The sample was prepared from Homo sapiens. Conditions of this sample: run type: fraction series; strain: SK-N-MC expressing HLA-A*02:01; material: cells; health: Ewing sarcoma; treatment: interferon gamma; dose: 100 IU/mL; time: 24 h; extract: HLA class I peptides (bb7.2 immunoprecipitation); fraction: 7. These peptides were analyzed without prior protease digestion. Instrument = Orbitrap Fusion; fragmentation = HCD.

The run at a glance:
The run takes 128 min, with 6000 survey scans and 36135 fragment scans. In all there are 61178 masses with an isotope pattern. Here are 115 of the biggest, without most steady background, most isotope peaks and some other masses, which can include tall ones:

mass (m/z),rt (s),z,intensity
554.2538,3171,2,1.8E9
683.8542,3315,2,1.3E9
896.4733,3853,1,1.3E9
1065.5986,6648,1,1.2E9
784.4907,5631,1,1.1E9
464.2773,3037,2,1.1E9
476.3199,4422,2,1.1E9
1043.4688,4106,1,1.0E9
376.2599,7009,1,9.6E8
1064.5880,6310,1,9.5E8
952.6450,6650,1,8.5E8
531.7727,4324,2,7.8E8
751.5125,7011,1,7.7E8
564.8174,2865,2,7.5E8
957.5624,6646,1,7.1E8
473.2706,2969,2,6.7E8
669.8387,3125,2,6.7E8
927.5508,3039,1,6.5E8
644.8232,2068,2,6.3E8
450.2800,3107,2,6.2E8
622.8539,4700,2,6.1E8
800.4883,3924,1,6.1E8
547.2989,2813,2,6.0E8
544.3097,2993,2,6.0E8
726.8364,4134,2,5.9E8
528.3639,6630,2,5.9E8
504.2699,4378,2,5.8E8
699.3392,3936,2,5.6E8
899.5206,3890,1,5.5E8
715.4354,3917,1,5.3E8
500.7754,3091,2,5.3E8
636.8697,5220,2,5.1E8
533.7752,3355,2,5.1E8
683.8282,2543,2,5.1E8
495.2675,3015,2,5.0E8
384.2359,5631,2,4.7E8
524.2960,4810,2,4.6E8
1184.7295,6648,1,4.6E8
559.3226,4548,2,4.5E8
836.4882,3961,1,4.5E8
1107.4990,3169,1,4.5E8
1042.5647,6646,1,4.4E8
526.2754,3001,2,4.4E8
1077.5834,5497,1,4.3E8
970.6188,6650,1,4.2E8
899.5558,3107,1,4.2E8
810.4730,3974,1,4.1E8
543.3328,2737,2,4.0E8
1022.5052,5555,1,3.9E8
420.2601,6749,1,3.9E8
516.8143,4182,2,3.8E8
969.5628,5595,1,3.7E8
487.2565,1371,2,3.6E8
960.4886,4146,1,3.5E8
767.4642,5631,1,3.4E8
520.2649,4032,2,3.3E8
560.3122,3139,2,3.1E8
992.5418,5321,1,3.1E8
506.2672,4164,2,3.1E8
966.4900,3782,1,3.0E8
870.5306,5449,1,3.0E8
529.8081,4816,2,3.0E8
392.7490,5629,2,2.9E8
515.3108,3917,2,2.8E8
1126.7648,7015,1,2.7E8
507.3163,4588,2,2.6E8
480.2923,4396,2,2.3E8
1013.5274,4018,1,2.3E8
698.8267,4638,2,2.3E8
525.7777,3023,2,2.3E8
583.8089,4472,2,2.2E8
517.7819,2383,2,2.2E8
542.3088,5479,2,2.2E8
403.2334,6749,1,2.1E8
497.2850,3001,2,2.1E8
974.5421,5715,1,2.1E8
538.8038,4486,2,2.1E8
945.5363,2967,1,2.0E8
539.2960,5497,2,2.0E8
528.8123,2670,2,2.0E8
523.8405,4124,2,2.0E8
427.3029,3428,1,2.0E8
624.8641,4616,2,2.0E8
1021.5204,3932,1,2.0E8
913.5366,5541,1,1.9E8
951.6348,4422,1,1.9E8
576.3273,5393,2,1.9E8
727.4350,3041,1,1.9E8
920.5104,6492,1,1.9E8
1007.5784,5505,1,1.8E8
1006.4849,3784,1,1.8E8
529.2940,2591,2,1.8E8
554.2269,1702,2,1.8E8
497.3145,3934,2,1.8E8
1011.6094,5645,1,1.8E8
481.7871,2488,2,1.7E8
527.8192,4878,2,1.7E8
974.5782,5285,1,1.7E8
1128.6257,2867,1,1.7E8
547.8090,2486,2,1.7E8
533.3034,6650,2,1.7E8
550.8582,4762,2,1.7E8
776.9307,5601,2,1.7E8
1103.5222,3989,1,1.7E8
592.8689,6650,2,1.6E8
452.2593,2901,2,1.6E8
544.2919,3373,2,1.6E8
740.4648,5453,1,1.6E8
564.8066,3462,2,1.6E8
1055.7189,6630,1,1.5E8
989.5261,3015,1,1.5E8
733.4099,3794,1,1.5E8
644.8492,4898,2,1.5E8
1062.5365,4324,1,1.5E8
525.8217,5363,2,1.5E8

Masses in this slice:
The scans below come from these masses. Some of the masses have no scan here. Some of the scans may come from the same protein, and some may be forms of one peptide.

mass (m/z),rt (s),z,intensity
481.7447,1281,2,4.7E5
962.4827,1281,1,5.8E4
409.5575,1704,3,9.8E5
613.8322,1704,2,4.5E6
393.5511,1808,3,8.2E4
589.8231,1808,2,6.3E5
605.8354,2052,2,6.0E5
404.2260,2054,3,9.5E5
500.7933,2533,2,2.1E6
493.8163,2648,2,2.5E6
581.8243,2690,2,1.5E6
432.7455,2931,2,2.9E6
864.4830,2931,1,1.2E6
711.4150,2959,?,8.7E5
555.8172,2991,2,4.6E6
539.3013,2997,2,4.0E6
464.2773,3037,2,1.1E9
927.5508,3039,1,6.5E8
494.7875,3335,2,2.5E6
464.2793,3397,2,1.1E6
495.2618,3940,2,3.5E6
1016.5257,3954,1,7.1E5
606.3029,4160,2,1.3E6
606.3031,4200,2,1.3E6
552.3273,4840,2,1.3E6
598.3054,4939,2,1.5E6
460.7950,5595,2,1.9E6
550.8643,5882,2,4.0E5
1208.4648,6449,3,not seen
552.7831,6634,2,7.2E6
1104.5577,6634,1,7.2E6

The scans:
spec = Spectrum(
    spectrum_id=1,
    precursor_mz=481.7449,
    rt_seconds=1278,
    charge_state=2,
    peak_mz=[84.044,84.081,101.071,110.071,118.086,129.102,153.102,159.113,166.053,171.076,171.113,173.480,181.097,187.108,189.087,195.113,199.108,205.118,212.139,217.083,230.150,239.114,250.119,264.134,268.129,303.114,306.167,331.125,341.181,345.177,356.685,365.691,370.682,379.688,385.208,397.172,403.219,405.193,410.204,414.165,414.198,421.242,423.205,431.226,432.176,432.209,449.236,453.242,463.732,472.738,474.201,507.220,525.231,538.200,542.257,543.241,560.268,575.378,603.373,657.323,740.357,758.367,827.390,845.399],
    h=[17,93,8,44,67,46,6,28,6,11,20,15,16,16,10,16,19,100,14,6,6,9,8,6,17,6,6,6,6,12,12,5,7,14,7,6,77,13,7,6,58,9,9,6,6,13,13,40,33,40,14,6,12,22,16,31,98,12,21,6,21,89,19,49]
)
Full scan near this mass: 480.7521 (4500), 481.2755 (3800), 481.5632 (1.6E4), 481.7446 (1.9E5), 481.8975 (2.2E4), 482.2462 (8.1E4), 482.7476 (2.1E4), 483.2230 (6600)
Annotated peaks:
y1 118.086
y2 205.118
y3 306.167
y4 403.219
b2 230.150
b3 345.177
b4 432.209
b5 560.268
b6 657.323
b7 758.367
b7²⁺ 379.688
b8 845.399
b8²⁺ 423.205
y2-H2O 187.108
y4-H2O 385.208
b2-H2O 212.139
b4-H2O 414.198
b5-H2O 542.257
b5-NH3 543.241
b7-H2O 740.357
b7-H2O²⁺ 370.682
b8-H2O 827.390
precursor-H2O²⁺ 472.738
int(TS-H2O) 171.076
int(PT-CO) 171.113
int(PT-H2O) 181.097
int(TS) 189.087
int(PT) 199.108
int(TD) 217.083
int(DSQ) 331.125
int(TDSQ) 432.176
imm(Q-NH3) 84.044
imm(K-NH3) 84.081
imm(Q) 101.071
Best match: KTDSQPTSV (confidence 99%)
Protein: Serine/threonine-protein kinase ATR (ATR, Q13535)

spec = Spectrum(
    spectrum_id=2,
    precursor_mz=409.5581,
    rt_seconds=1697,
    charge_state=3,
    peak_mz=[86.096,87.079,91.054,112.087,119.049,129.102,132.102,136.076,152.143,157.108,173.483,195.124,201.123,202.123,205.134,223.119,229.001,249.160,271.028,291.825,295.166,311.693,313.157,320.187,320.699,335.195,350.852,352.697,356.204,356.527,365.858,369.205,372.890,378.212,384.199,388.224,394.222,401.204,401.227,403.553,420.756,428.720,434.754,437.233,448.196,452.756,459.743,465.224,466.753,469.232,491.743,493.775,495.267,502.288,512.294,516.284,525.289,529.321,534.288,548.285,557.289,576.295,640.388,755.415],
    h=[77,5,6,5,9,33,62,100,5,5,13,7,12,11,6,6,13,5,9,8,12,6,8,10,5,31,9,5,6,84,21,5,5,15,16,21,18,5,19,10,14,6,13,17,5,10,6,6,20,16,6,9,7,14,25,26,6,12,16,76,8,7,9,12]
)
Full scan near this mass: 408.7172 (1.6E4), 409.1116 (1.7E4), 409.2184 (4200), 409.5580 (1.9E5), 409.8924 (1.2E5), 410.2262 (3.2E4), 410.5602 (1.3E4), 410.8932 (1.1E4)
Annotated peaks:
y1 132.102
y2 295.166
b4 448.196
b5 576.295
b6²⁺ 352.697
b8²⁺ 466.753
b9²⁺ 548.285
b4-CH4SO 384.199
b5-CH4SO 512.294
b6-CH4SO 640.388
b7-CH4SO 755.415
b7-H2O²⁺ 401.204
precursor-CH4SO³⁺ 388.224
precursor-H2O³⁺ 403.553
imm(L/I) 86.096
imm(R-NH3) 112.087
imm(Y) 136.076
Best match: RM(+15.99)SGKKDLYL (confidence 98%)
Protein: Serpin H1 (SERPINH1, P50454)

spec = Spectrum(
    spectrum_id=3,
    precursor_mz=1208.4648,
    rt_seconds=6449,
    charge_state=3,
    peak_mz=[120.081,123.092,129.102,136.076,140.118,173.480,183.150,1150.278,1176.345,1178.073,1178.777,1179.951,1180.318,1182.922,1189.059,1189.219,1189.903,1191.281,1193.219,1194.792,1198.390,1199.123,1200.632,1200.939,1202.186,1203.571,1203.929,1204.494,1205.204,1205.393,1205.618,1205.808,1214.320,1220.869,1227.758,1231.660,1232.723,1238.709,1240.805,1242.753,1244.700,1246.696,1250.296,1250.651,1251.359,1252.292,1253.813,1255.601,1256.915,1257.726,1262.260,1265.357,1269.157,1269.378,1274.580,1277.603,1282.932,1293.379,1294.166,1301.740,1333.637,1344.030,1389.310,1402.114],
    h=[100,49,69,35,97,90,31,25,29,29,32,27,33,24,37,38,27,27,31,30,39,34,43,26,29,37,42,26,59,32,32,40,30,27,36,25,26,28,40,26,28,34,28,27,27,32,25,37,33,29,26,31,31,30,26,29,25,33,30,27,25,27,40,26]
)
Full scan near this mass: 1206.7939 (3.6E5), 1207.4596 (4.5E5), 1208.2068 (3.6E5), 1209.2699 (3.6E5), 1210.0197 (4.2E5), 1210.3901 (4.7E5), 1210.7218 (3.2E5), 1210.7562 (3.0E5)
Annotated peaks: no ion series assigned
Best match: unknown

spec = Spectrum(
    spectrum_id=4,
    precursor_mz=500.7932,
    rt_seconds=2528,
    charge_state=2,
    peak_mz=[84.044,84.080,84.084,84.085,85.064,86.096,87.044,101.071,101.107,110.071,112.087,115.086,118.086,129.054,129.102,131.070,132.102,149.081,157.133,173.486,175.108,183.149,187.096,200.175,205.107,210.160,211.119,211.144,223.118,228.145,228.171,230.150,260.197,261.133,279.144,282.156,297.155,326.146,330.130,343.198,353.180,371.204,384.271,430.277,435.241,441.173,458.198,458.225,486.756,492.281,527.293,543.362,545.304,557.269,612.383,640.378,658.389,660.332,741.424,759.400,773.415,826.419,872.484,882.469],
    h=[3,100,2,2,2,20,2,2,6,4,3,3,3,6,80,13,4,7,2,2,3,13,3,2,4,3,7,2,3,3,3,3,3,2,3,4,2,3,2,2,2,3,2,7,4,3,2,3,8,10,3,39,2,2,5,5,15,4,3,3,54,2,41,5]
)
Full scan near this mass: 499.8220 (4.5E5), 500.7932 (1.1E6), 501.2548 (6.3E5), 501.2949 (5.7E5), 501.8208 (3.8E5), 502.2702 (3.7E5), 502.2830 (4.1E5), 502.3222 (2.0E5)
Annotated peaks:
y1 132.102
y5 543.362
y6 658.389
y7 773.415
y8 872.484
b2 228.171
b3 343.198
b4 458.225
b8²⁺ 435.241
y6-H2O 640.378
b2-H2O 210.160
b2-NH3 211.144
a1 101.107
a2 200.175
precursor-NH3²⁺ 492.281
int(VDD) 330.130
int(DDAR) 458.198
imm(K-NH3) 84.080
imm(L/I) 86.096
imm(R-NH3) 112.087
Best match: KVDDARALL (confidence 99%)
Protein: Leucine-rich PPR motif-containing protein, mitochondrial (LRPPRC, P42704)

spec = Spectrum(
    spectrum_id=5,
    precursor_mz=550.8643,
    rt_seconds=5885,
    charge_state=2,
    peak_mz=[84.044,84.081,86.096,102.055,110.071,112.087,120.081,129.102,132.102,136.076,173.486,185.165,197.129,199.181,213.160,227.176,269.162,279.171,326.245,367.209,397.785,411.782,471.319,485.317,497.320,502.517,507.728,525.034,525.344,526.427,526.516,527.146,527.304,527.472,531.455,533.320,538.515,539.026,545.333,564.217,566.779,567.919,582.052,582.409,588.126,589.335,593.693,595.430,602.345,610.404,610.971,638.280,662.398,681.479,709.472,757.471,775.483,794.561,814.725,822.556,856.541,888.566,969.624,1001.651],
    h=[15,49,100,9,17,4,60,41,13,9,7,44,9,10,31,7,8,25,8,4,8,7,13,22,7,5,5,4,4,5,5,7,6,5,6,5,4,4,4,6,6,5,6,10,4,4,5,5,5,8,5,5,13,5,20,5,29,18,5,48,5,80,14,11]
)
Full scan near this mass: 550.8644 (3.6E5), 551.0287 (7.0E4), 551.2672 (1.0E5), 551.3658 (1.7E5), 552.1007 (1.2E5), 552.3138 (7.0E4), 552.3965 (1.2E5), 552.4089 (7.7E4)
Annotated peaks:
y1 132.102
y2 279.171
y5 662.398
y6 775.483
y7 888.566
y8 1001.651
b2 213.160
b3 326.245
b5 595.430
b6 709.472
b7 822.556
b7²⁺ 411.782
b8 969.624
b8²⁺ 485.317
a2 185.165
a6 681.479
a7 794.561
int(LL-CO) 199.181
int(LL) 227.176
int(LIRN) 497.320
imm(L/I) 86.096
imm(R-NH3) 112.087
imm(F) 120.081
Best match: VLLIRNIFL (confidence 99%)
Protein: Transmembrane channel-like protein 5 (TMC5, Q6UXY8)

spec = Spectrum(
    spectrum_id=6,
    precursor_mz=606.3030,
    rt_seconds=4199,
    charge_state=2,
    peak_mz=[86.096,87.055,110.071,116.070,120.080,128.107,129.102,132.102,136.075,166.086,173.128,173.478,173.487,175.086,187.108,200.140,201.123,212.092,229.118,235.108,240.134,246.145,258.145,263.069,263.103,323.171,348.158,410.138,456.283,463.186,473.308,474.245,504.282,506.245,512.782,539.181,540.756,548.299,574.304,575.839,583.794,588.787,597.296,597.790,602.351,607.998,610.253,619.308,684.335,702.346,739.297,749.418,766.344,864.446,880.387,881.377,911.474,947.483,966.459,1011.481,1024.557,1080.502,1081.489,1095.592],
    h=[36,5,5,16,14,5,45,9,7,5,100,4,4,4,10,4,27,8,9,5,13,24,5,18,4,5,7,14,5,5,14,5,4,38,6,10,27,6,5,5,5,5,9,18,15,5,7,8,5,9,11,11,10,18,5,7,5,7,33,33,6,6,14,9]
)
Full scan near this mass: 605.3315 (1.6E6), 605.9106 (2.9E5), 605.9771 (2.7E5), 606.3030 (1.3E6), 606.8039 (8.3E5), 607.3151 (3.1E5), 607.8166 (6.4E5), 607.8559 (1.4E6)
Annotated peaks:
y1 132.102
y2 246.145
y4 473.308
y5 602.351
y6 749.418
y7 864.446
y8 1011.481
y8²⁺ 506.245
b2 201.123
b3 348.158
b4 463.186
b5 610.253
b6 739.297
b8 966.459
b9 1080.502
b9²⁺ 540.756
y2-NH3 229.118
y4-NH3 456.283
y8-CH4SO 947.483
y8-CH4SO²⁺ 474.245
a2 173.128
precursor-CH4SO²⁺ 574.304
precursor-H2O²⁺ 597.296
precursor-NH3²⁺ 597.790
int(DF-CO) 235.108
int(EK-H2O) 240.134
int(EK) 258.145
int(M(+15.99)D) 263.069
int(DF) 263.103
int(M(+15.99)DF) 410.138
int(FEKV) 504.282
int(M(+15.99)DFE) 539.181
imm(L/I) 86.096
imm(N) 87.055
imm(F) 120.080
Best match: SIM(+15.99)DFEKVNL (confidence 99%)
Protein: Putative ATP-dependent RNA helicase DHX57 (DHX57, Q6P158)

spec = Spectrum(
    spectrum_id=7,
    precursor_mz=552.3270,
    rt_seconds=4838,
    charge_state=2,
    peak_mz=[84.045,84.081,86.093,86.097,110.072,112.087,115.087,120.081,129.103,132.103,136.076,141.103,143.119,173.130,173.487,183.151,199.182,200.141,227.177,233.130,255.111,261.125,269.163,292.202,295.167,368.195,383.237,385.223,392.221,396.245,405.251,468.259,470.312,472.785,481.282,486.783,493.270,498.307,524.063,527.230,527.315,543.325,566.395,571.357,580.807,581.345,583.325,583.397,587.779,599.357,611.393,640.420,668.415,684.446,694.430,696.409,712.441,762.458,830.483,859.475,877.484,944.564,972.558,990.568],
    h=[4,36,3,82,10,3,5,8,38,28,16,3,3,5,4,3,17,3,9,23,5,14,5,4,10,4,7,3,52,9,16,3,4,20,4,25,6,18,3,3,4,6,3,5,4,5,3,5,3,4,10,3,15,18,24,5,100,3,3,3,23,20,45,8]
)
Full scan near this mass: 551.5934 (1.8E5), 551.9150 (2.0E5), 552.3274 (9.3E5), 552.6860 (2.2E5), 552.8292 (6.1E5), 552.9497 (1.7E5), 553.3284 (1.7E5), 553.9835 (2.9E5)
Annotated peaks:
y1 132.103
y2 295.167
y3 392.221
y4 493.270
y6 762.458
y7 877.484
y8 990.568
b2 227.177
b4 498.307
b5 611.393
b6 712.441
b7²⁺ 405.251
b8 972.558
b8²⁺ 486.783
y7-H2O 859.475
b4-NH3 481.282
b6-H2O 694.430
b7-H2O²⁺ 396.245
a2 199.182
a4 470.312
a5 583.397
a6 684.446
a8 944.564
precursor-H2O²⁺ 543.325
int(PY-CO) 233.130
int(PY) 261.125
int(LDR) 385.223
imm(L/I) 86.097
imm(R-NH3) 112.087
imm(Y) 136.076
Best match: LLDRITPYL (confidence 99%)
Protein: Phosphoinositide 3-kinase regulatory subunit 4 (PIK3R4, Q99570)

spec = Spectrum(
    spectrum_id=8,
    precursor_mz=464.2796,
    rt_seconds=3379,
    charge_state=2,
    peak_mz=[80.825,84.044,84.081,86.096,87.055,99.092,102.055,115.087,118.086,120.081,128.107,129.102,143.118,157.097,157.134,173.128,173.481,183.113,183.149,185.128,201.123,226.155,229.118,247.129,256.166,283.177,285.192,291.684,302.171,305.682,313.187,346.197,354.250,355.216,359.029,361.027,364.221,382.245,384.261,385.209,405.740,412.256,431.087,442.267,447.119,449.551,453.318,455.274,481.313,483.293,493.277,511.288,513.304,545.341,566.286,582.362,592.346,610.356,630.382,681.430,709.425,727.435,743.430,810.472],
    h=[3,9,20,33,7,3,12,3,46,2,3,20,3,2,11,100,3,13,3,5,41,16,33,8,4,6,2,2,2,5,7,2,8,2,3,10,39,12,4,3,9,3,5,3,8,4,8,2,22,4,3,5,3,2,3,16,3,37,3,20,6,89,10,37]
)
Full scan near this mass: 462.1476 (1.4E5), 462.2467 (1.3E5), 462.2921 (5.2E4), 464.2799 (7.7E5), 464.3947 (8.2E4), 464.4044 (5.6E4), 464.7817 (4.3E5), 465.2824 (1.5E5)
Annotated peaks:
y1 118.086
y2 247.129
y3 346.197
y6 630.382
y7 727.435
y7²⁺ 364.221
b2 201.123
b5 483.293
b6 582.362
b6²⁺ 291.684
b7 681.430
b8 810.472
b8²⁺ 405.740
y2-H2O 229.118
y7-H2O 709.425
y7-H2O²⁺ 355.216
b2-H2O 183.113
a2 173.128
precursor-H2O²⁺ 455.274
int(GV-CO) 129.102
int(GV) 157.097
int(PK) 226.155
int(GVV) 256.166
int(PKG) 283.177
int(KGV) 285.192
int(PKGV) 382.245
int(KGVV) 384.261
int(GVVE) 385.209
int(PKGVV) 481.313
int(PKGVVE) 610.356
imm(E-H2O) 84.044
imm(K-NH3) 84.081
imm(L/I) 86.096
imm(E) 102.055
Best match: SLPKGVVEV (confidence 99%)
Protein: Serpin H1 (SERPINH1, P50454)

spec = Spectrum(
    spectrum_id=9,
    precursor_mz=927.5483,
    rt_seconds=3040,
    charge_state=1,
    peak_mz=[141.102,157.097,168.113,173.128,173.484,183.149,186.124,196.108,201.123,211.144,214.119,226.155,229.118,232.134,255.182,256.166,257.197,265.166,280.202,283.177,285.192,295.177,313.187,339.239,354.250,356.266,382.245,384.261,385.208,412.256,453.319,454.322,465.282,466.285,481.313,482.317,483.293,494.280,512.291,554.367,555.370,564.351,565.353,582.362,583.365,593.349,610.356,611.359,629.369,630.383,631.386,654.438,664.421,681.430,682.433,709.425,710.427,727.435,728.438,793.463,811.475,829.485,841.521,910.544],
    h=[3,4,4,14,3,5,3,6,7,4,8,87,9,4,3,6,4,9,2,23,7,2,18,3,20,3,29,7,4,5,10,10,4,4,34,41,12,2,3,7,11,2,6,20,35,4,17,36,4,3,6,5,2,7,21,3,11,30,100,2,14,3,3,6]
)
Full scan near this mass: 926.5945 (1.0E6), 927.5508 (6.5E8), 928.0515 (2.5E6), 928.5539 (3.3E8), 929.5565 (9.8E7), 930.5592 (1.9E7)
Same neutral mass as scan 8, in a different charge state, but 6 min earlier. Recurring here: scan 8's b2, b5, b6, b7, y6 and y7.
Annotated peaks:
y6 630.383
y7 727.435
b2 201.123
b5 483.293
b6 582.362
b7 681.430
y2-H2O 229.118
y7-H2O 709.425
b5-H2O 465.282
b6-H2O 564.351
a2 173.128
a6 554.367
Best match: SLPKGVVEV (confidence 90%)
Protein: Serpin H1 (SERPINH1, P50454)

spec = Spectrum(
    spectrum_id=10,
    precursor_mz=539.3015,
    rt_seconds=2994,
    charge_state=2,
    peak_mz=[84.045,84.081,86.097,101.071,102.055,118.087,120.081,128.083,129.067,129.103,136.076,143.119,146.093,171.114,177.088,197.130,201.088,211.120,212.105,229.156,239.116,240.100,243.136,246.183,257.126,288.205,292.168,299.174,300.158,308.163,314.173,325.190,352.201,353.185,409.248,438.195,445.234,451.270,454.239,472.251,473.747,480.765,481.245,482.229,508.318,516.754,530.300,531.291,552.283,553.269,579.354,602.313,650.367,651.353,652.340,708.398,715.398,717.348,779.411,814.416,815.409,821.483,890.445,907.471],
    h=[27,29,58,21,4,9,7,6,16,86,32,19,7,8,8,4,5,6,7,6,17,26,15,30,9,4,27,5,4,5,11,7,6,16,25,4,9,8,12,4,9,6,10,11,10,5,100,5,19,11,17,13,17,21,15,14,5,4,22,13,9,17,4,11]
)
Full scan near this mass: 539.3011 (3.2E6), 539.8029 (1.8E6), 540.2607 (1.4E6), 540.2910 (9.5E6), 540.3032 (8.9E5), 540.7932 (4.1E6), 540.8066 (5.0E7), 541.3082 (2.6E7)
Annotated peaks:
y1 118.087
y2 246.183
y3 409.248
y4 508.318
y5 579.354
y6 708.398
y7 821.483
b2 257.126
b8²⁺ 480.765
y2-NH3 229.156
b2-H2O 239.116
b2-NH3 240.100
b3-H2O 352.201
b3-NH3 353.185
b4-H2O 481.245
b4-NH3 482.229
b5-H2O 552.283
b5-NH3 553.269
b6-H2O 651.353
b6-NH3 652.340
b7-H2O 814.416
b8-NH3²⁺ 472.251
a1 101.071
precursor-H2O²⁺ 530.300
int(EA) 201.088
int(LE) 243.136
int(YK) 292.168
int(EAV) 300.158
int(LEA) 314.173
imm(E-H2O) 84.045
imm(K-NH3) 84.081
imm(L/I) 86.097
imm(E) 102.055
imm(Y) 136.076
Best match: QQLEAVYKV (confidence 99%)
Protein: Activating transcription factor 7-interacting protein 1 (ATF7IP, Q6VMQ6)
Further peaks fit a co-eluting peptide: GLQEAQYRL [z=2] - b2 171.114, y2 288.205, b3 299.174, y3 451.270, y5 650.367, y6 779.411, y7 907.471

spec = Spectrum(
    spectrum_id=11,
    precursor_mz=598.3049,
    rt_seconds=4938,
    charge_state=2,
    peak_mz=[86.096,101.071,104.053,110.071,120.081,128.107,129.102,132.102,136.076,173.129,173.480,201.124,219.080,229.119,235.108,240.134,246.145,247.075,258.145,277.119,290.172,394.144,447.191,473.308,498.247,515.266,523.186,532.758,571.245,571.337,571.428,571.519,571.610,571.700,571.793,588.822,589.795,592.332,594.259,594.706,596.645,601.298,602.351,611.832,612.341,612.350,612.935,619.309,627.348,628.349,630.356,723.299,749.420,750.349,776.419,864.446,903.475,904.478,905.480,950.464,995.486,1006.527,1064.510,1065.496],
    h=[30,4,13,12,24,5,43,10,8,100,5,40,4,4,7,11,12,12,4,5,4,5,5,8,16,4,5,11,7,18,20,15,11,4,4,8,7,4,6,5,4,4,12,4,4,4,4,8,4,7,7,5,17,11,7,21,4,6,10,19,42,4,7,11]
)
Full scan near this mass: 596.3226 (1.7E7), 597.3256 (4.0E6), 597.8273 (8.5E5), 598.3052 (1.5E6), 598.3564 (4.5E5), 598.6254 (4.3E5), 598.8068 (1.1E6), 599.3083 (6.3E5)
Against scan 6, this peptide measures about 16.00 Da lighter. Recurring here: scan 6's b2, y1, y2, y4, y5, y6 and y7. Moved by the same mass: that scan's b4 to 447.191, b5 to 594.259, b6 to 723.299, b8 to 950.464, b9 to 1064.510.
Annotated peaks:
y1 132.102
y2 246.145
y4 473.308
y5 602.351
y6 749.420
y7 864.446
y8 995.486
y8²⁺ 498.247
b2 201.124
b4 447.191
b5 594.259
b6 723.299
b8 950.464
b9 1064.510
b9²⁺ 532.758
y2-NH3 229.119
a2 173.129
precursor-NH3²⁺ 589.795
int(MD-CO) 219.080
int(EK-H2O) 240.134
int(MD) 247.075
int(EK) 258.145
int(FE) 277.119
int(MDF) 394.144
int(MDFE) 523.186
imm(L/I) 86.096
imm(M) 104.053
imm(F) 120.081
Best match: SIMDFEKVNL (confidence 99%)
Protein: Putative ATP-dependent RNA helicase DHX57 (DHX57, Q6P158)

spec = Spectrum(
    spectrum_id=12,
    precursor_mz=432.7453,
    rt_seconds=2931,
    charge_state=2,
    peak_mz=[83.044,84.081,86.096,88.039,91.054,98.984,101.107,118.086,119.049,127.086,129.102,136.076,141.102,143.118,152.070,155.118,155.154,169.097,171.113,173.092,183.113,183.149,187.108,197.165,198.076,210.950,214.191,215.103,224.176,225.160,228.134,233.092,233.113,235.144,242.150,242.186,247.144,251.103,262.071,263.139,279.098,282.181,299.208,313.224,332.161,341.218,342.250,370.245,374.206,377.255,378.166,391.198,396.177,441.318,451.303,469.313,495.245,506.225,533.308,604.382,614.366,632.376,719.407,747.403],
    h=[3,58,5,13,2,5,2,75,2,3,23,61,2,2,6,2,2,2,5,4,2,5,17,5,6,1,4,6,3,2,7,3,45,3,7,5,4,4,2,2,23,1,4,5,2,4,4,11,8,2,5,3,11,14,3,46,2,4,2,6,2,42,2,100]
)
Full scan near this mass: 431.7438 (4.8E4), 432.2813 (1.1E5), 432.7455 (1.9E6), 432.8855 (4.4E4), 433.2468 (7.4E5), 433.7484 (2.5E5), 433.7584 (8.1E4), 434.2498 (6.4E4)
Annotated peaks:
y1 118.086
y2 233.113
y3 396.177
y4 495.245
b2 242.186
b3 299.208
b4 370.245
b5 469.313
b6 632.376
b7 747.403
b7²⁺ 374.206
y2-H2O 215.103
y3-H2O 378.166
b2-H2O 224.176
b2-NH3 225.160
b3-NH3 282.181
b5-H2O 451.303
b6-H2O 614.366
a1 101.107
a2 214.191
a4 342.250
a5 441.318
a6 604.382
a7 719.407
int(LG-CO) 143.118
int(LG) 171.113
int(GAV) 228.134
int(VY-CO) 235.144
int(LGA) 242.150
int(YD-CO) 251.103
int(VY) 263.139
int(YD) 279.098
int(LGAV) 341.218
int(GAVY) 391.198
imm(K-NH3) 84.081
imm(L/I) 86.096
imm(D) 88.039
imm(Y) 136.076
Best match: KLGAVYDV (confidence 95%)
Protein: Leucine-rich PPR motif-containing protein, mitochondrial (LRPPRC, P42704)

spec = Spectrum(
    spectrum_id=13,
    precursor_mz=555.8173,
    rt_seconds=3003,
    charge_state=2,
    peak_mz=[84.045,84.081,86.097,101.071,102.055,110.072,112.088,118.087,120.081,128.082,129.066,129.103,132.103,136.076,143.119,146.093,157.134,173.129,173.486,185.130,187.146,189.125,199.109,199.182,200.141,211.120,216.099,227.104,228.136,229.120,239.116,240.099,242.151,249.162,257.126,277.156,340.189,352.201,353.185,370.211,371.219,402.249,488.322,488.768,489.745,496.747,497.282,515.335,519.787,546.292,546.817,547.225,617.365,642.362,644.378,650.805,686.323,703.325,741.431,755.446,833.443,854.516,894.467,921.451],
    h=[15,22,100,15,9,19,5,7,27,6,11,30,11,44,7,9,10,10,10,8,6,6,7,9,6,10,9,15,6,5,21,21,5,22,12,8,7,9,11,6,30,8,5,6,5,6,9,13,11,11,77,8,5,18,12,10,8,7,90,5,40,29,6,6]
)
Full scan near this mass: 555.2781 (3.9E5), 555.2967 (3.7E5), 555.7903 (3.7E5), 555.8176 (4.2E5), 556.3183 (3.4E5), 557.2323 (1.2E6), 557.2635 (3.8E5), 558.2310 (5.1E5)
Annotated peaks:
y1 118.087
y3 402.249
y4 515.335
y5 644.378
y6 741.431
y6²⁺ 371.219
y7 854.516
b2 257.126
b3 370.211
b8²⁺ 497.282
b2-H2O 239.116
b2-NH3 240.099
b3-H2O 352.201
b3-NH3 353.185
b8-NH3²⁺ 488.768
a1 101.071
precursor-H2O²⁺ 546.817
int(PE-CO) 199.109
int(PE) 227.104
int(QL) 242.151
int(LPE) 340.189
imm(E-H2O) 84.045
imm(L/I) 86.097
imm(E) 102.055
imm(R-NH3) 112.088
Best match: QQLPEIQRV (confidence 99%)
Protein: Putative ATP-dependent RNA helicase DHX57 (DHX57, Q6P158)

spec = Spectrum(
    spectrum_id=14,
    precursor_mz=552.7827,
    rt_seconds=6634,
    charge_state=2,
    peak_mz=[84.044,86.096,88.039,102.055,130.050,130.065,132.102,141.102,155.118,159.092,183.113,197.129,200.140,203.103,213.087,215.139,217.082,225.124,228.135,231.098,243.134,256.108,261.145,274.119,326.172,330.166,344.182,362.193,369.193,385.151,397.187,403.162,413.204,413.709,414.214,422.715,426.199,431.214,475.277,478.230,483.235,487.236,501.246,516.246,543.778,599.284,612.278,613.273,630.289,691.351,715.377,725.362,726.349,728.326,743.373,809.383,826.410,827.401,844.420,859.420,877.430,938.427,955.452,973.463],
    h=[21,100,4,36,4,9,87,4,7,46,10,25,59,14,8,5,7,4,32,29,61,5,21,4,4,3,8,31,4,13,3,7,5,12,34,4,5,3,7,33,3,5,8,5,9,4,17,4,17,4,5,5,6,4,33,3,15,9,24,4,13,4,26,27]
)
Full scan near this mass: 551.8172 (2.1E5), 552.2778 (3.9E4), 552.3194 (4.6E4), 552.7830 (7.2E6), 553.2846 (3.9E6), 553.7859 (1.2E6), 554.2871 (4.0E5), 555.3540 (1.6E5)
Annotated peaks:
y1 132.102
y2 261.145
y3 362.193
y4 475.277
y6 691.351
y7 877.430
b2 228.135
b3 414.214
b4 501.246
b5 630.289
b6 743.373
b7 844.420
b8 973.463
y2-H2O 243.134
y3-H2O 344.182
y7-H2O 859.420
b3-NH3 397.187
b4-H2O 483.235
b5-H2O 612.278
b6-H2O 725.362
b6-NH3 726.349
b7-H2O 826.410
b7-NH3 827.401
b8-H2O 955.452
a2 200.140
a6 715.377
precursor-H2O²⁺ 543.778
int(IT-H2O) 197.129
int(TE-CO) 203.103
int(TE-H2O) 213.087
int(IT) 215.139
int(SE) 217.082
int(TE) 231.098
int(WS-H2O) 256.108
int(WS) 274.119
int(SEI) 330.166
int(WSE-H2O) 385.151
int(WSE) 403.162
int(SEIT) 431.214
int(LWSE) 516.246
imm(E-H2O) 84.044
imm(L/I) 86.096
imm(E) 102.055
imm(W) 159.092
Best match: NLWSEITEL (confidence 99%)
Protein: Leucine-rich PPR motif-containing protein, mitochondrial (LRPPRC, P42704)

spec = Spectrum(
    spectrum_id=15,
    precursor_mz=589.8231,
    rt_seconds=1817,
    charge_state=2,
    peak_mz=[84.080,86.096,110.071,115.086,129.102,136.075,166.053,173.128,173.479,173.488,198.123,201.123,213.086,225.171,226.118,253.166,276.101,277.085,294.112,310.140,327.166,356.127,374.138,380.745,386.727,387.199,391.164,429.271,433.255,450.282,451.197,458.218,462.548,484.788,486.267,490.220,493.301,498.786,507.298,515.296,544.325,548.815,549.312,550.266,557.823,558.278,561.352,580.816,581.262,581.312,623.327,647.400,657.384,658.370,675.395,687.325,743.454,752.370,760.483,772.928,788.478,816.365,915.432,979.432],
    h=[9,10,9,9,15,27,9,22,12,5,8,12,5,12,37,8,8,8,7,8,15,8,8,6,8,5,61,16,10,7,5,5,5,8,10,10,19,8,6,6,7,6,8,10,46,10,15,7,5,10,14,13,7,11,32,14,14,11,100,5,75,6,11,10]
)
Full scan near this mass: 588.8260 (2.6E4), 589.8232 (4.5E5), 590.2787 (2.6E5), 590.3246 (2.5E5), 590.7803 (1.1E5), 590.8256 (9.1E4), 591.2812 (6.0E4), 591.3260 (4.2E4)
Annotated peaks:
y1 166.053
y2 294.112
y3 391.164
b3 433.255
b4 561.352
b5 675.395
b6 788.478
b8²⁺ 507.298
y2-H2O 276.101
y2-NH3 277.085
y3-CH4SO 327.166
y3-NH3 374.138
b2-NH3 253.166
b4-NH3 544.325
b5-H2O 657.384
b5-NH3 658.370
b8-NH3²⁺ 498.786
a5 647.400
a6 760.483
precursor-CH4SO²⁺ 557.823
precursor-H2O²⁺ 580.816
precursor-NH3²⁺ 581.312
imm(K-NH3) 84.080
imm(L/I) 86.096
imm(Y) 136.075
Best match: RLYKNIPQM(+15.99) (confidence 99%)
Protein: PITH domain-containing protein 1 (PITHD1, Q9GZP4)
Further peaks fit a co-eluting peptide: SLYEHVERM(+15.99) [z=2] - b2 201.123, y3 451.197, y4 550.266, y5 687.325, y6 816.365, y7 979.432

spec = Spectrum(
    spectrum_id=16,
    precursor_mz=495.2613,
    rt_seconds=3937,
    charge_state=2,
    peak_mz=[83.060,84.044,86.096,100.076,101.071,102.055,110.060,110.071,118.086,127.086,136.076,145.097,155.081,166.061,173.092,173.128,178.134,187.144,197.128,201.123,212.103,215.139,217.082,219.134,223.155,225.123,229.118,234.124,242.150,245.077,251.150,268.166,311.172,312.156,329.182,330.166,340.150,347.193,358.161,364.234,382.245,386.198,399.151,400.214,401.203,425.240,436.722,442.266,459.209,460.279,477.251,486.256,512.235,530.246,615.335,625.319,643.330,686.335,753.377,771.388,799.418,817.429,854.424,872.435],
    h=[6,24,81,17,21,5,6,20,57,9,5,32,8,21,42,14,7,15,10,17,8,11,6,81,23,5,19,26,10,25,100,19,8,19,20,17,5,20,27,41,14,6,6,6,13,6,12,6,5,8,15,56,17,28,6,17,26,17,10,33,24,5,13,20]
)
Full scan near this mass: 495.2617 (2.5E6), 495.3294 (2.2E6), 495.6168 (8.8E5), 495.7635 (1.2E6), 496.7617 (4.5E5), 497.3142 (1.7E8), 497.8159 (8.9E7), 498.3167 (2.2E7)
Annotated peaks:
y1 118.086
y2 219.134
y3 347.193
y4 460.279
y7 817.429
b2 173.092
b4 401.203
b5 530.246
b6 643.330
b7 771.388
b8 872.435
y1-H2O 100.076
y2-H2O 201.123
y3-H2O 329.182
y3-NH3 330.166
y4-H2O 442.266
y6-H2O 686.335
y7-H2O 799.418
b2-H2O 155.081
b3-H2O 268.166
b5-H2O 512.235
b6-H2O 625.319
b7-H2O 753.377
b8-H2O 854.424
a2 145.097
a6 615.335
precursor-H2O²⁺ 486.256
int(TL-CO) 187.144
int(TL-H2O) 197.128
int(TL) 215.139
int(DE-CO) 217.082
int(LD) 229.118
int(IQ) 242.150
int(DE) 245.077
int(LDE-H2O) 340.150
int(LDE) 358.161
int(TLDE) 459.209
imm(E-H2O) 84.044
imm(L/I) 86.096
imm(Q) 101.071
imm(E) 102.055
Best match: ATLDEIQTV (confidence 99%)
Protein: Histone deacetylase 5 (HDAC5, Q9UQL6)

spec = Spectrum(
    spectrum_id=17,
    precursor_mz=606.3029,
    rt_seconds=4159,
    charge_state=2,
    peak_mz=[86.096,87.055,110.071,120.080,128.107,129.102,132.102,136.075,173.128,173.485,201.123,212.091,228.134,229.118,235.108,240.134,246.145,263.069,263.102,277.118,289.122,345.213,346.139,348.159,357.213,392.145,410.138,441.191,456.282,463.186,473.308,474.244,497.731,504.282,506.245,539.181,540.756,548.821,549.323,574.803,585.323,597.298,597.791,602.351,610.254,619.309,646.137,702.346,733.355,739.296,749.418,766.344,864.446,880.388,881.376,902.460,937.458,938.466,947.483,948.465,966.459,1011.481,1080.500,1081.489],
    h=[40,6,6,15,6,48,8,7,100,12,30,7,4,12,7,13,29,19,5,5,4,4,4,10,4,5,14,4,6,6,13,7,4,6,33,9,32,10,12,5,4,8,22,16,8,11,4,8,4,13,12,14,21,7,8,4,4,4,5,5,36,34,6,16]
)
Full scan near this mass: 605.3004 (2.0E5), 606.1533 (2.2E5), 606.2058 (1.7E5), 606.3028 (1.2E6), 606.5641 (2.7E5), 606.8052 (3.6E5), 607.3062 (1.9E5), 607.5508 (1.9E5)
The same precursor as scan 6. Shared peaks include scan 6's y1, y2, y4, y5, y6, y7, y8 and y8²⁺.
Annotated peaks:
y1 132.102
y2 246.145
y3 345.213
y4 473.308
y5 602.351
y6 749.418
y7 864.446
y8 1011.481
y8²⁺ 506.245
b2 201.123
b3 348.159
b4 463.186
b5 610.254
b6 739.296
b8 966.459
b9 1080.500
b9²⁺ 540.756
y2-H2O 228.134
y2-NH3 229.118
y4-NH3 456.282
y5-NH3 585.323
y8-CH4SO 947.483
y8-CH4SO²⁺ 474.244
y8-NH3²⁺ 497.731
b8-CH4SO 902.460
a2 173.128
a8 938.466
precursor-H2O²⁺ 597.298
precursor-NH3²⁺ 597.791
int(DF-CO) 235.108
int(M(+15.99)D) 263.069
int(DF) 263.102
int(FE) 277.118
int(EKV) 357.213
int(DFE) 392.145
int(M(+15.99)DF) 410.138
int(FEKV) 504.282
int(M(+15.99)DFE) 539.181
imm(L/I) 86.096
imm(N) 87.055
imm(F) 120.080
Best match: SIM(+15.99)DFEKVNL (confidence 99%)
Protein: Putative ATP-dependent RNA helicase DHX57 (DHX57, Q6P158)

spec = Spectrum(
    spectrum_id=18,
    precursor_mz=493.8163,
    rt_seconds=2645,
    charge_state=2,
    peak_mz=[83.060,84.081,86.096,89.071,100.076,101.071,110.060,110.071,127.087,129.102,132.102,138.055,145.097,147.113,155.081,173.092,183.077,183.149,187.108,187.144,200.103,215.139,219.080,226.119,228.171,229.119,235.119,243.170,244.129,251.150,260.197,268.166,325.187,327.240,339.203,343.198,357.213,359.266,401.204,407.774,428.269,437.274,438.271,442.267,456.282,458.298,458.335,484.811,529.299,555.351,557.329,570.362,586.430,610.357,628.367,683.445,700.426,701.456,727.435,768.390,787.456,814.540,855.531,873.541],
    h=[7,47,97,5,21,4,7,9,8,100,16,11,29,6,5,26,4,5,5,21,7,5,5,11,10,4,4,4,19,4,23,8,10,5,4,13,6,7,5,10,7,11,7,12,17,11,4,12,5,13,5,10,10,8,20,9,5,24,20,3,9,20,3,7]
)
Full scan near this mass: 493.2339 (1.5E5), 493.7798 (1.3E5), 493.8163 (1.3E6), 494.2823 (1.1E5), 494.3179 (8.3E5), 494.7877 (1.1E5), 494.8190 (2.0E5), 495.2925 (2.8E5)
Annotated peaks:
y1 132.102
y2 260.197
y3 359.266
y4 458.335
y5 586.430
y6 701.456
y7 814.540
y7²⁺ 407.774
y8²⁺ 458.298
b2 173.092
b4 401.204
b5 529.299
b6 628.367
b7 727.435
b8 855.531
b8²⁺ 428.269
y2-NH3 243.170
y6-H2O 683.445
b2-H2O 155.081
b3-H2O 268.166
b6-H2O 610.357
a2 145.097
precursor-H2O²⁺ 484.811
int(TI-CO) 187.144
int(TI) 215.139
int(KV) 228.171
int(ID) 229.119
int(DK) 244.129
int(KVV) 327.240
int(DKV) 343.198
int(IDK) 357.213
int(DKVV) 442.267
int(IDKV) 456.282
imm(K-NH3) 84.081
imm(L/I) 86.096
Best match: ATIDKVVKI (confidence 99%)
Protein: Serine/threonine-protein kinase ATR (ATR, Q13535)

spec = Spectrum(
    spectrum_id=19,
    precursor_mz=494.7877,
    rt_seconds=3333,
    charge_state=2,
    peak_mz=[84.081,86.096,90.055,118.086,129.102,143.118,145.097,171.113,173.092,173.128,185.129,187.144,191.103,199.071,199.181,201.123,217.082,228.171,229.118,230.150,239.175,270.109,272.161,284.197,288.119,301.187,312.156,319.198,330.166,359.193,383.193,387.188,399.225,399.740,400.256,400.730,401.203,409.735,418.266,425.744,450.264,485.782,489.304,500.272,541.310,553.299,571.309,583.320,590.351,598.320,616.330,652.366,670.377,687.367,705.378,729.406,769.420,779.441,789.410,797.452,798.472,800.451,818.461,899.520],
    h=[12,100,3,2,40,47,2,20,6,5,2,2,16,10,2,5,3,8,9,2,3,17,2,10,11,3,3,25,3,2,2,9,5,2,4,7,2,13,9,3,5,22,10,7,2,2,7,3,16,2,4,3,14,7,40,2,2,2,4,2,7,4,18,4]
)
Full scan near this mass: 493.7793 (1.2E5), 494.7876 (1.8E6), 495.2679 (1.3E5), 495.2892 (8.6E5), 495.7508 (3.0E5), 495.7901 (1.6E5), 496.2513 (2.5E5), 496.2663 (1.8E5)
Annotated peaks:
y1 90.055
y2 191.103
y3 319.198
y4 418.266
y5 489.304
y6 590.351
y7 705.378
y8 818.461
y8²⁺ 409.735
b2 171.113
b3 284.197
b4 399.225
b5 500.272
b6 571.309
b7 670.377
b8 798.472
b8²⁺ 399.740
b9 899.520
b9²⁺ 450.264
y2-H2O 173.092
y3-H2O 301.187
y4-H2O 400.256
y7-H2O 687.367
y8-H2O 800.451
y8-H2O²⁺ 400.730
b6-H2O 553.299
b7-H2O 652.366
a2 143.118
precursor-H2O²⁺ 485.782
int(DT-H2O) 199.071
int(ID-CO) 201.123
int(DT) 217.082
int(VK) 228.171
int(ID) 229.118
int(KT) 230.150
int(DTA-H2O) 270.109
int(TAV) 272.161
int(DTA) 288.119
int(IDT-H2O) 312.156
int(IDT) 330.166
int(DTAV) 387.188
int(IDTA) 401.203
imm(K-NH3) 84.081
imm(L/I) 86.096
Best match: GLIDTAVKTA (confidence 99%)
Protein: DNA-directed RNA polymerase II subunit RPB1 (POLR2A, P24928)

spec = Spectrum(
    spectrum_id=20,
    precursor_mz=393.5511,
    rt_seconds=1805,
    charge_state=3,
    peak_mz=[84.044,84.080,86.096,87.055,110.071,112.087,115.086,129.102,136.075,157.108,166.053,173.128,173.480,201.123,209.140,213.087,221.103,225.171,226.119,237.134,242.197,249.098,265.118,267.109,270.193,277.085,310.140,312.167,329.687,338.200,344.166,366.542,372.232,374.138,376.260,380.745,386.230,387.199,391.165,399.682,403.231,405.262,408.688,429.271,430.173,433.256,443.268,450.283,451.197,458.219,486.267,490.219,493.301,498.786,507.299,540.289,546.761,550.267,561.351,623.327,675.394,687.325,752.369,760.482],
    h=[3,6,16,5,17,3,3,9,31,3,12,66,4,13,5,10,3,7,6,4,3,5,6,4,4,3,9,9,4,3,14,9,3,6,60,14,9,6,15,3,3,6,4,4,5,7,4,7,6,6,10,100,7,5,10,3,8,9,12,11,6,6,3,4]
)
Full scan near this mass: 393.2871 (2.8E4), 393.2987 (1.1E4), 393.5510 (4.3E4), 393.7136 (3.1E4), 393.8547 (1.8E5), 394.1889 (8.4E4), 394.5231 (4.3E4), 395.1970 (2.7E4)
Same neutral mass as scan 15, at another charge and at about the same time. The peaks in common include that scan's b3, b4, b5, b8²⁺, y1 and y3.
Annotated peaks:
y1 166.053
y3 391.165
b2 270.193
b3 433.256
b4 561.351
b5 675.394
b5²⁺ 338.200
b7²⁺ 443.268
b8²⁺ 507.299
y2-NH3 277.085
y3-NH3 374.138
b5-NH3²⁺ 329.687
b6-NH3²⁺ 386.230
b8-NH3²⁺ 498.786
a2 242.197
a3 405.262
imm(Q-NH3) 84.044
imm(K-NH3) 84.080
imm(L/I) 86.096
imm(N) 87.055
imm(R-NH3) 112.087
imm(Y) 136.075
Best match: RLYKNIPQM(+15.99) (confidence 99%)
Protein: PITH domain-containing protein 1 (PITHD1, Q9GZP4)

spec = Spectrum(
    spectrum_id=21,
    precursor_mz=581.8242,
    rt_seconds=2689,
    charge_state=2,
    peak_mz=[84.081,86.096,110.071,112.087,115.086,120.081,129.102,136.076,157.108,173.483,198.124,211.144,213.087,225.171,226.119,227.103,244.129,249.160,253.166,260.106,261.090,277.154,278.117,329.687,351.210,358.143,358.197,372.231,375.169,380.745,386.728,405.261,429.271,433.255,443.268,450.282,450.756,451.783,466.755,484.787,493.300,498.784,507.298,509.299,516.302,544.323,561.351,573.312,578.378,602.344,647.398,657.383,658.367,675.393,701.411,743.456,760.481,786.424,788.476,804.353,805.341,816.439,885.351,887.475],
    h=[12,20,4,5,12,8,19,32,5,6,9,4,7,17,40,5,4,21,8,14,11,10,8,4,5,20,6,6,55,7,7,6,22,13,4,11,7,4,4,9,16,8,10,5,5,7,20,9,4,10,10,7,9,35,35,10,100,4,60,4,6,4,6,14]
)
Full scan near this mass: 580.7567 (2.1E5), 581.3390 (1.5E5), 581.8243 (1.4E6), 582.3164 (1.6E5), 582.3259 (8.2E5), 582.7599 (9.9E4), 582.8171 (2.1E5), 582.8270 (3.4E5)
Compared with scan 20, the neutral mass is about 16.00 Da lighter. The peaks in common include scan 20's b3, b4, b5, b7²⁺ and b8²⁺. Shifted by that mass: scan 20's y3 to 375.169.
Annotated peaks:
y2 278.117
y3 375.169
b3 433.255
b4 561.351
b5 675.393
b6 788.476
b7²⁺ 443.268
b8²⁺ 507.298
y2-H2O 260.106
y2-NH3 261.090
y3-NH3 358.143
b2-NH3 253.166
b4-NH3 544.323
b5-H2O 657.383
b5-NH3 658.367
b5-NH3²⁺ 329.687
b8-NH3²⁺ 498.784
a3 405.261
a5 647.398
a6 760.481
precursor-NH3²⁺ 573.312
imm(K-NH3) 84.081
imm(L/I) 86.096
imm(R-NH3) 112.087
imm(Y) 136.076
Best match: RLYKNIPQM (confidence 99%)
Protein: PITH domain-containing protein 1 (PITHD1, Q9GZP4)

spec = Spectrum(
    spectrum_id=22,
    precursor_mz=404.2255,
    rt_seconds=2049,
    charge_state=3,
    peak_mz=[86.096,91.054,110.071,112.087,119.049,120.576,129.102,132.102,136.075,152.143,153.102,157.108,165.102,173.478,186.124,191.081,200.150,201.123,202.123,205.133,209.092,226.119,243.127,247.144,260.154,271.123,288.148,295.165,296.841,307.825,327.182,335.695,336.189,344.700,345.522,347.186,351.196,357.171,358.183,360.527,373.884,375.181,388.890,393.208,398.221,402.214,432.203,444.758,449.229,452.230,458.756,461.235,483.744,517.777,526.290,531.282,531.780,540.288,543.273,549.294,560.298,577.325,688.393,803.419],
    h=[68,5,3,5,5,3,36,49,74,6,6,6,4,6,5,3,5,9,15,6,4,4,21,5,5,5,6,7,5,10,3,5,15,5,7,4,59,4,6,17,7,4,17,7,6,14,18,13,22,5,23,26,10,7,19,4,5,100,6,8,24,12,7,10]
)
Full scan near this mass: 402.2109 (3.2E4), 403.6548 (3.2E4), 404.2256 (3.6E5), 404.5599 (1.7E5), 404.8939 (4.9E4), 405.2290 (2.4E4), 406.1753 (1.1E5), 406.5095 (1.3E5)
Compared with scan 2, the neutral mass is about 16.00 Da lighter. The peaks in common include scan 2's y1 and y2. Shifted by that mass, divided by the ion's charge: that scan's b4 to 432.203, b5 to 560.298, b6²⁺ to 344.700, b8²⁺ to 458.756, b9²⁺ to 540.288.
Annotated peaks:
y1 132.102
y2 295.165
b2 288.148
b3 375.181
b4 432.203
b5 560.298
b6 688.393
b6²⁺ 344.700
b7 803.419
b7²⁺ 402.214
b8²⁺ 458.756
b9²⁺ 540.288
b2-NH3 271.123
b3-H2O 357.171
b5-NH3 543.273
b6-H2O²⁺ 335.695
b6-NH3²⁺ 336.189
b7-H2O²⁺ 393.208
b9-H2O²⁺ 531.282
a2 260.154
a3 347.186
precursor-H2O³⁺ 398.221
int(GK) 186.124
imm(L/I) 86.096
imm(R-NH3) 112.087
imm(Y) 136.075
b9-H2O²⁺ isotope 531.780
Best match: RMSGKKDLYL (confidence 99%)
Protein: Serpin H1 (SERPINH1, P50454)

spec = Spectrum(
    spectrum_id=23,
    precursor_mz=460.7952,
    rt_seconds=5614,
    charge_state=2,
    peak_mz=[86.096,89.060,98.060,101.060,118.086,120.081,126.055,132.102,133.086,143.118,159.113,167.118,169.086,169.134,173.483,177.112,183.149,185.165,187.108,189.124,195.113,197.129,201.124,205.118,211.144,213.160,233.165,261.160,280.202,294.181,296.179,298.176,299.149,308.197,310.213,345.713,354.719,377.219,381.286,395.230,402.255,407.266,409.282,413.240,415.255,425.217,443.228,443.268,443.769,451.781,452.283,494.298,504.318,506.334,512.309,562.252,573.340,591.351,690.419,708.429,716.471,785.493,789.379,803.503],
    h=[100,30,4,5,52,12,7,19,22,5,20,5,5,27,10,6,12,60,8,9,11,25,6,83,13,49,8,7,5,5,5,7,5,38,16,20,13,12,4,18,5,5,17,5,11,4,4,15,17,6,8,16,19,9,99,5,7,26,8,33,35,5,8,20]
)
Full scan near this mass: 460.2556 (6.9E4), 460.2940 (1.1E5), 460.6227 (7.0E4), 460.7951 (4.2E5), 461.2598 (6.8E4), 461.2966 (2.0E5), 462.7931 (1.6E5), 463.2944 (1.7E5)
Annotated peaks:
y1 118.086
y2 205.118
y4 415.255
y5 512.309
y7 708.429
b2 213.160
b3 310.213
b4 409.282
b5 506.334
b7 716.471
b8 803.503
y2-H2O 187.108
y5-H2O 494.298
y7-H2O 690.419
b8-H2O 785.493
a2 185.165
a4 381.286
precursor-NH3²⁺ 452.283
int(PP-CO) 167.118
int(PV-CO) 169.134
int(LP-CO) 183.149
int(PP) 195.113
int(PV) 197.129
int(LS) 201.124
int(LP) 211.144
int(PVP) 294.181
int(PLS) 298.176
int(PPL) 308.197
int(PPLS) 395.230
int(LPVP) 407.266
int(PVPPL) 504.318
int(PVPPLS) 591.351
imm(L/I) 86.096
Best match: VLPVPPLSV (confidence 99%)
Protein: DNA-directed RNA polymerase II subunit RPB1 (POLR2A, P24928)

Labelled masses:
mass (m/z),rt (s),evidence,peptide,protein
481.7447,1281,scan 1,KTDSQPTSV,ATR
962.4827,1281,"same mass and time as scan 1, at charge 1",KTDSQPTSV,ATR
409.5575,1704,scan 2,RM(+15.99)SGKKDLYL,SERPINH1
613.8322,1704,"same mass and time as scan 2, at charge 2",RM(+15.99)SGKKDLYL,SERPINH1
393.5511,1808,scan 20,RLYKNIPQM(+15.99),PITHD1
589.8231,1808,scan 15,RLYKNIPQM(+15.99),PITHD1
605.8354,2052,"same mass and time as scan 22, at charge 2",RMSGKKDLYL,SERPINH1
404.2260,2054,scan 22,RMSGKKDLYL,SERPINH1
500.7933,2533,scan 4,KVDDARALL,LRPPRC
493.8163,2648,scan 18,ATIDKVVKI,ATR
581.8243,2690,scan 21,RLYKNIPQM,PITHD1
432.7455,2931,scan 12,KLGAVYDV,LRPPRC
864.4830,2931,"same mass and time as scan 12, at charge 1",KLGAVYDV,LRPPRC
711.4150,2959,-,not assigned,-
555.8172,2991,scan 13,QQLPEIQRV,DHX57
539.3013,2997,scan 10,QQLEAVYKV,ATF7IP
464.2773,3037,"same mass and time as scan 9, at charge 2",SLPKGVVEV,SERPINH1
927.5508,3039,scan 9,SLPKGVVEV,SERPINH1
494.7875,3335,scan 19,GLIDTAVKTA,POLR2A
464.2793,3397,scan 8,SLPKGVVEV,SERPINH1
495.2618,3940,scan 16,ATLDEIQTV,HDAC5
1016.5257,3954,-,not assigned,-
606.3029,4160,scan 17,SIM(+15.99)DFEKVNL,DHX57
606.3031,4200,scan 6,SIM(+15.99)DFEKVNL,DHX57
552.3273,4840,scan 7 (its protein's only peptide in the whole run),LLDRITPYL,PIK3R4 (rests on one peptide)
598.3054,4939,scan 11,SIMDFEKVNL,DHX57
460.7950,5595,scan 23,VLPVPPLSV,POLR2A
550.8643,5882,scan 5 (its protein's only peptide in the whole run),VLLIRNIFL,TMC5 (rests on one peptide)
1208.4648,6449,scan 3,not assigned,-
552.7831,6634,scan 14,NLWSEITEL,LRPPRC
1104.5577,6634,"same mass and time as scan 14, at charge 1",NLWSEITEL,LRPPRC

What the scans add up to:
- Scans 1 and 18: 2 peptides of Serine/threonine-protein kinase ATR (ATR, Q13535). These scans cover residues 58-66 and 561-569 of its 2644 residues.
- Scans 2, 8, 9 and 22: 2 peptides of Serpin H1 (SERPINH1, P50454). These scans cover residues 305-313 and 339-348 of its 418 residues.
- Scans 4, 12 and 14: 3 peptides of Leucine-rich PPR motif-containing protein, mitochondrial (LRPPRC, P42704). These scans cover residues 155-162, 555-563 and 1266-1274 of its 1394 residues.
- Scans 6, 11, 13 and 17: 2 peptides of Putative ATP-dependent RNA helicase DHX57 (DHX57, Q6P158). These scans cover residues 819-828 and 989-997 of its 1386 residues.
- Scans 19 and 23: 2 peptides of DNA-directed RNA polymerase II subunit RPB1 (POLR2A, P24928). These scans cover residues 252-260 and 846-855 of its 1970 residues.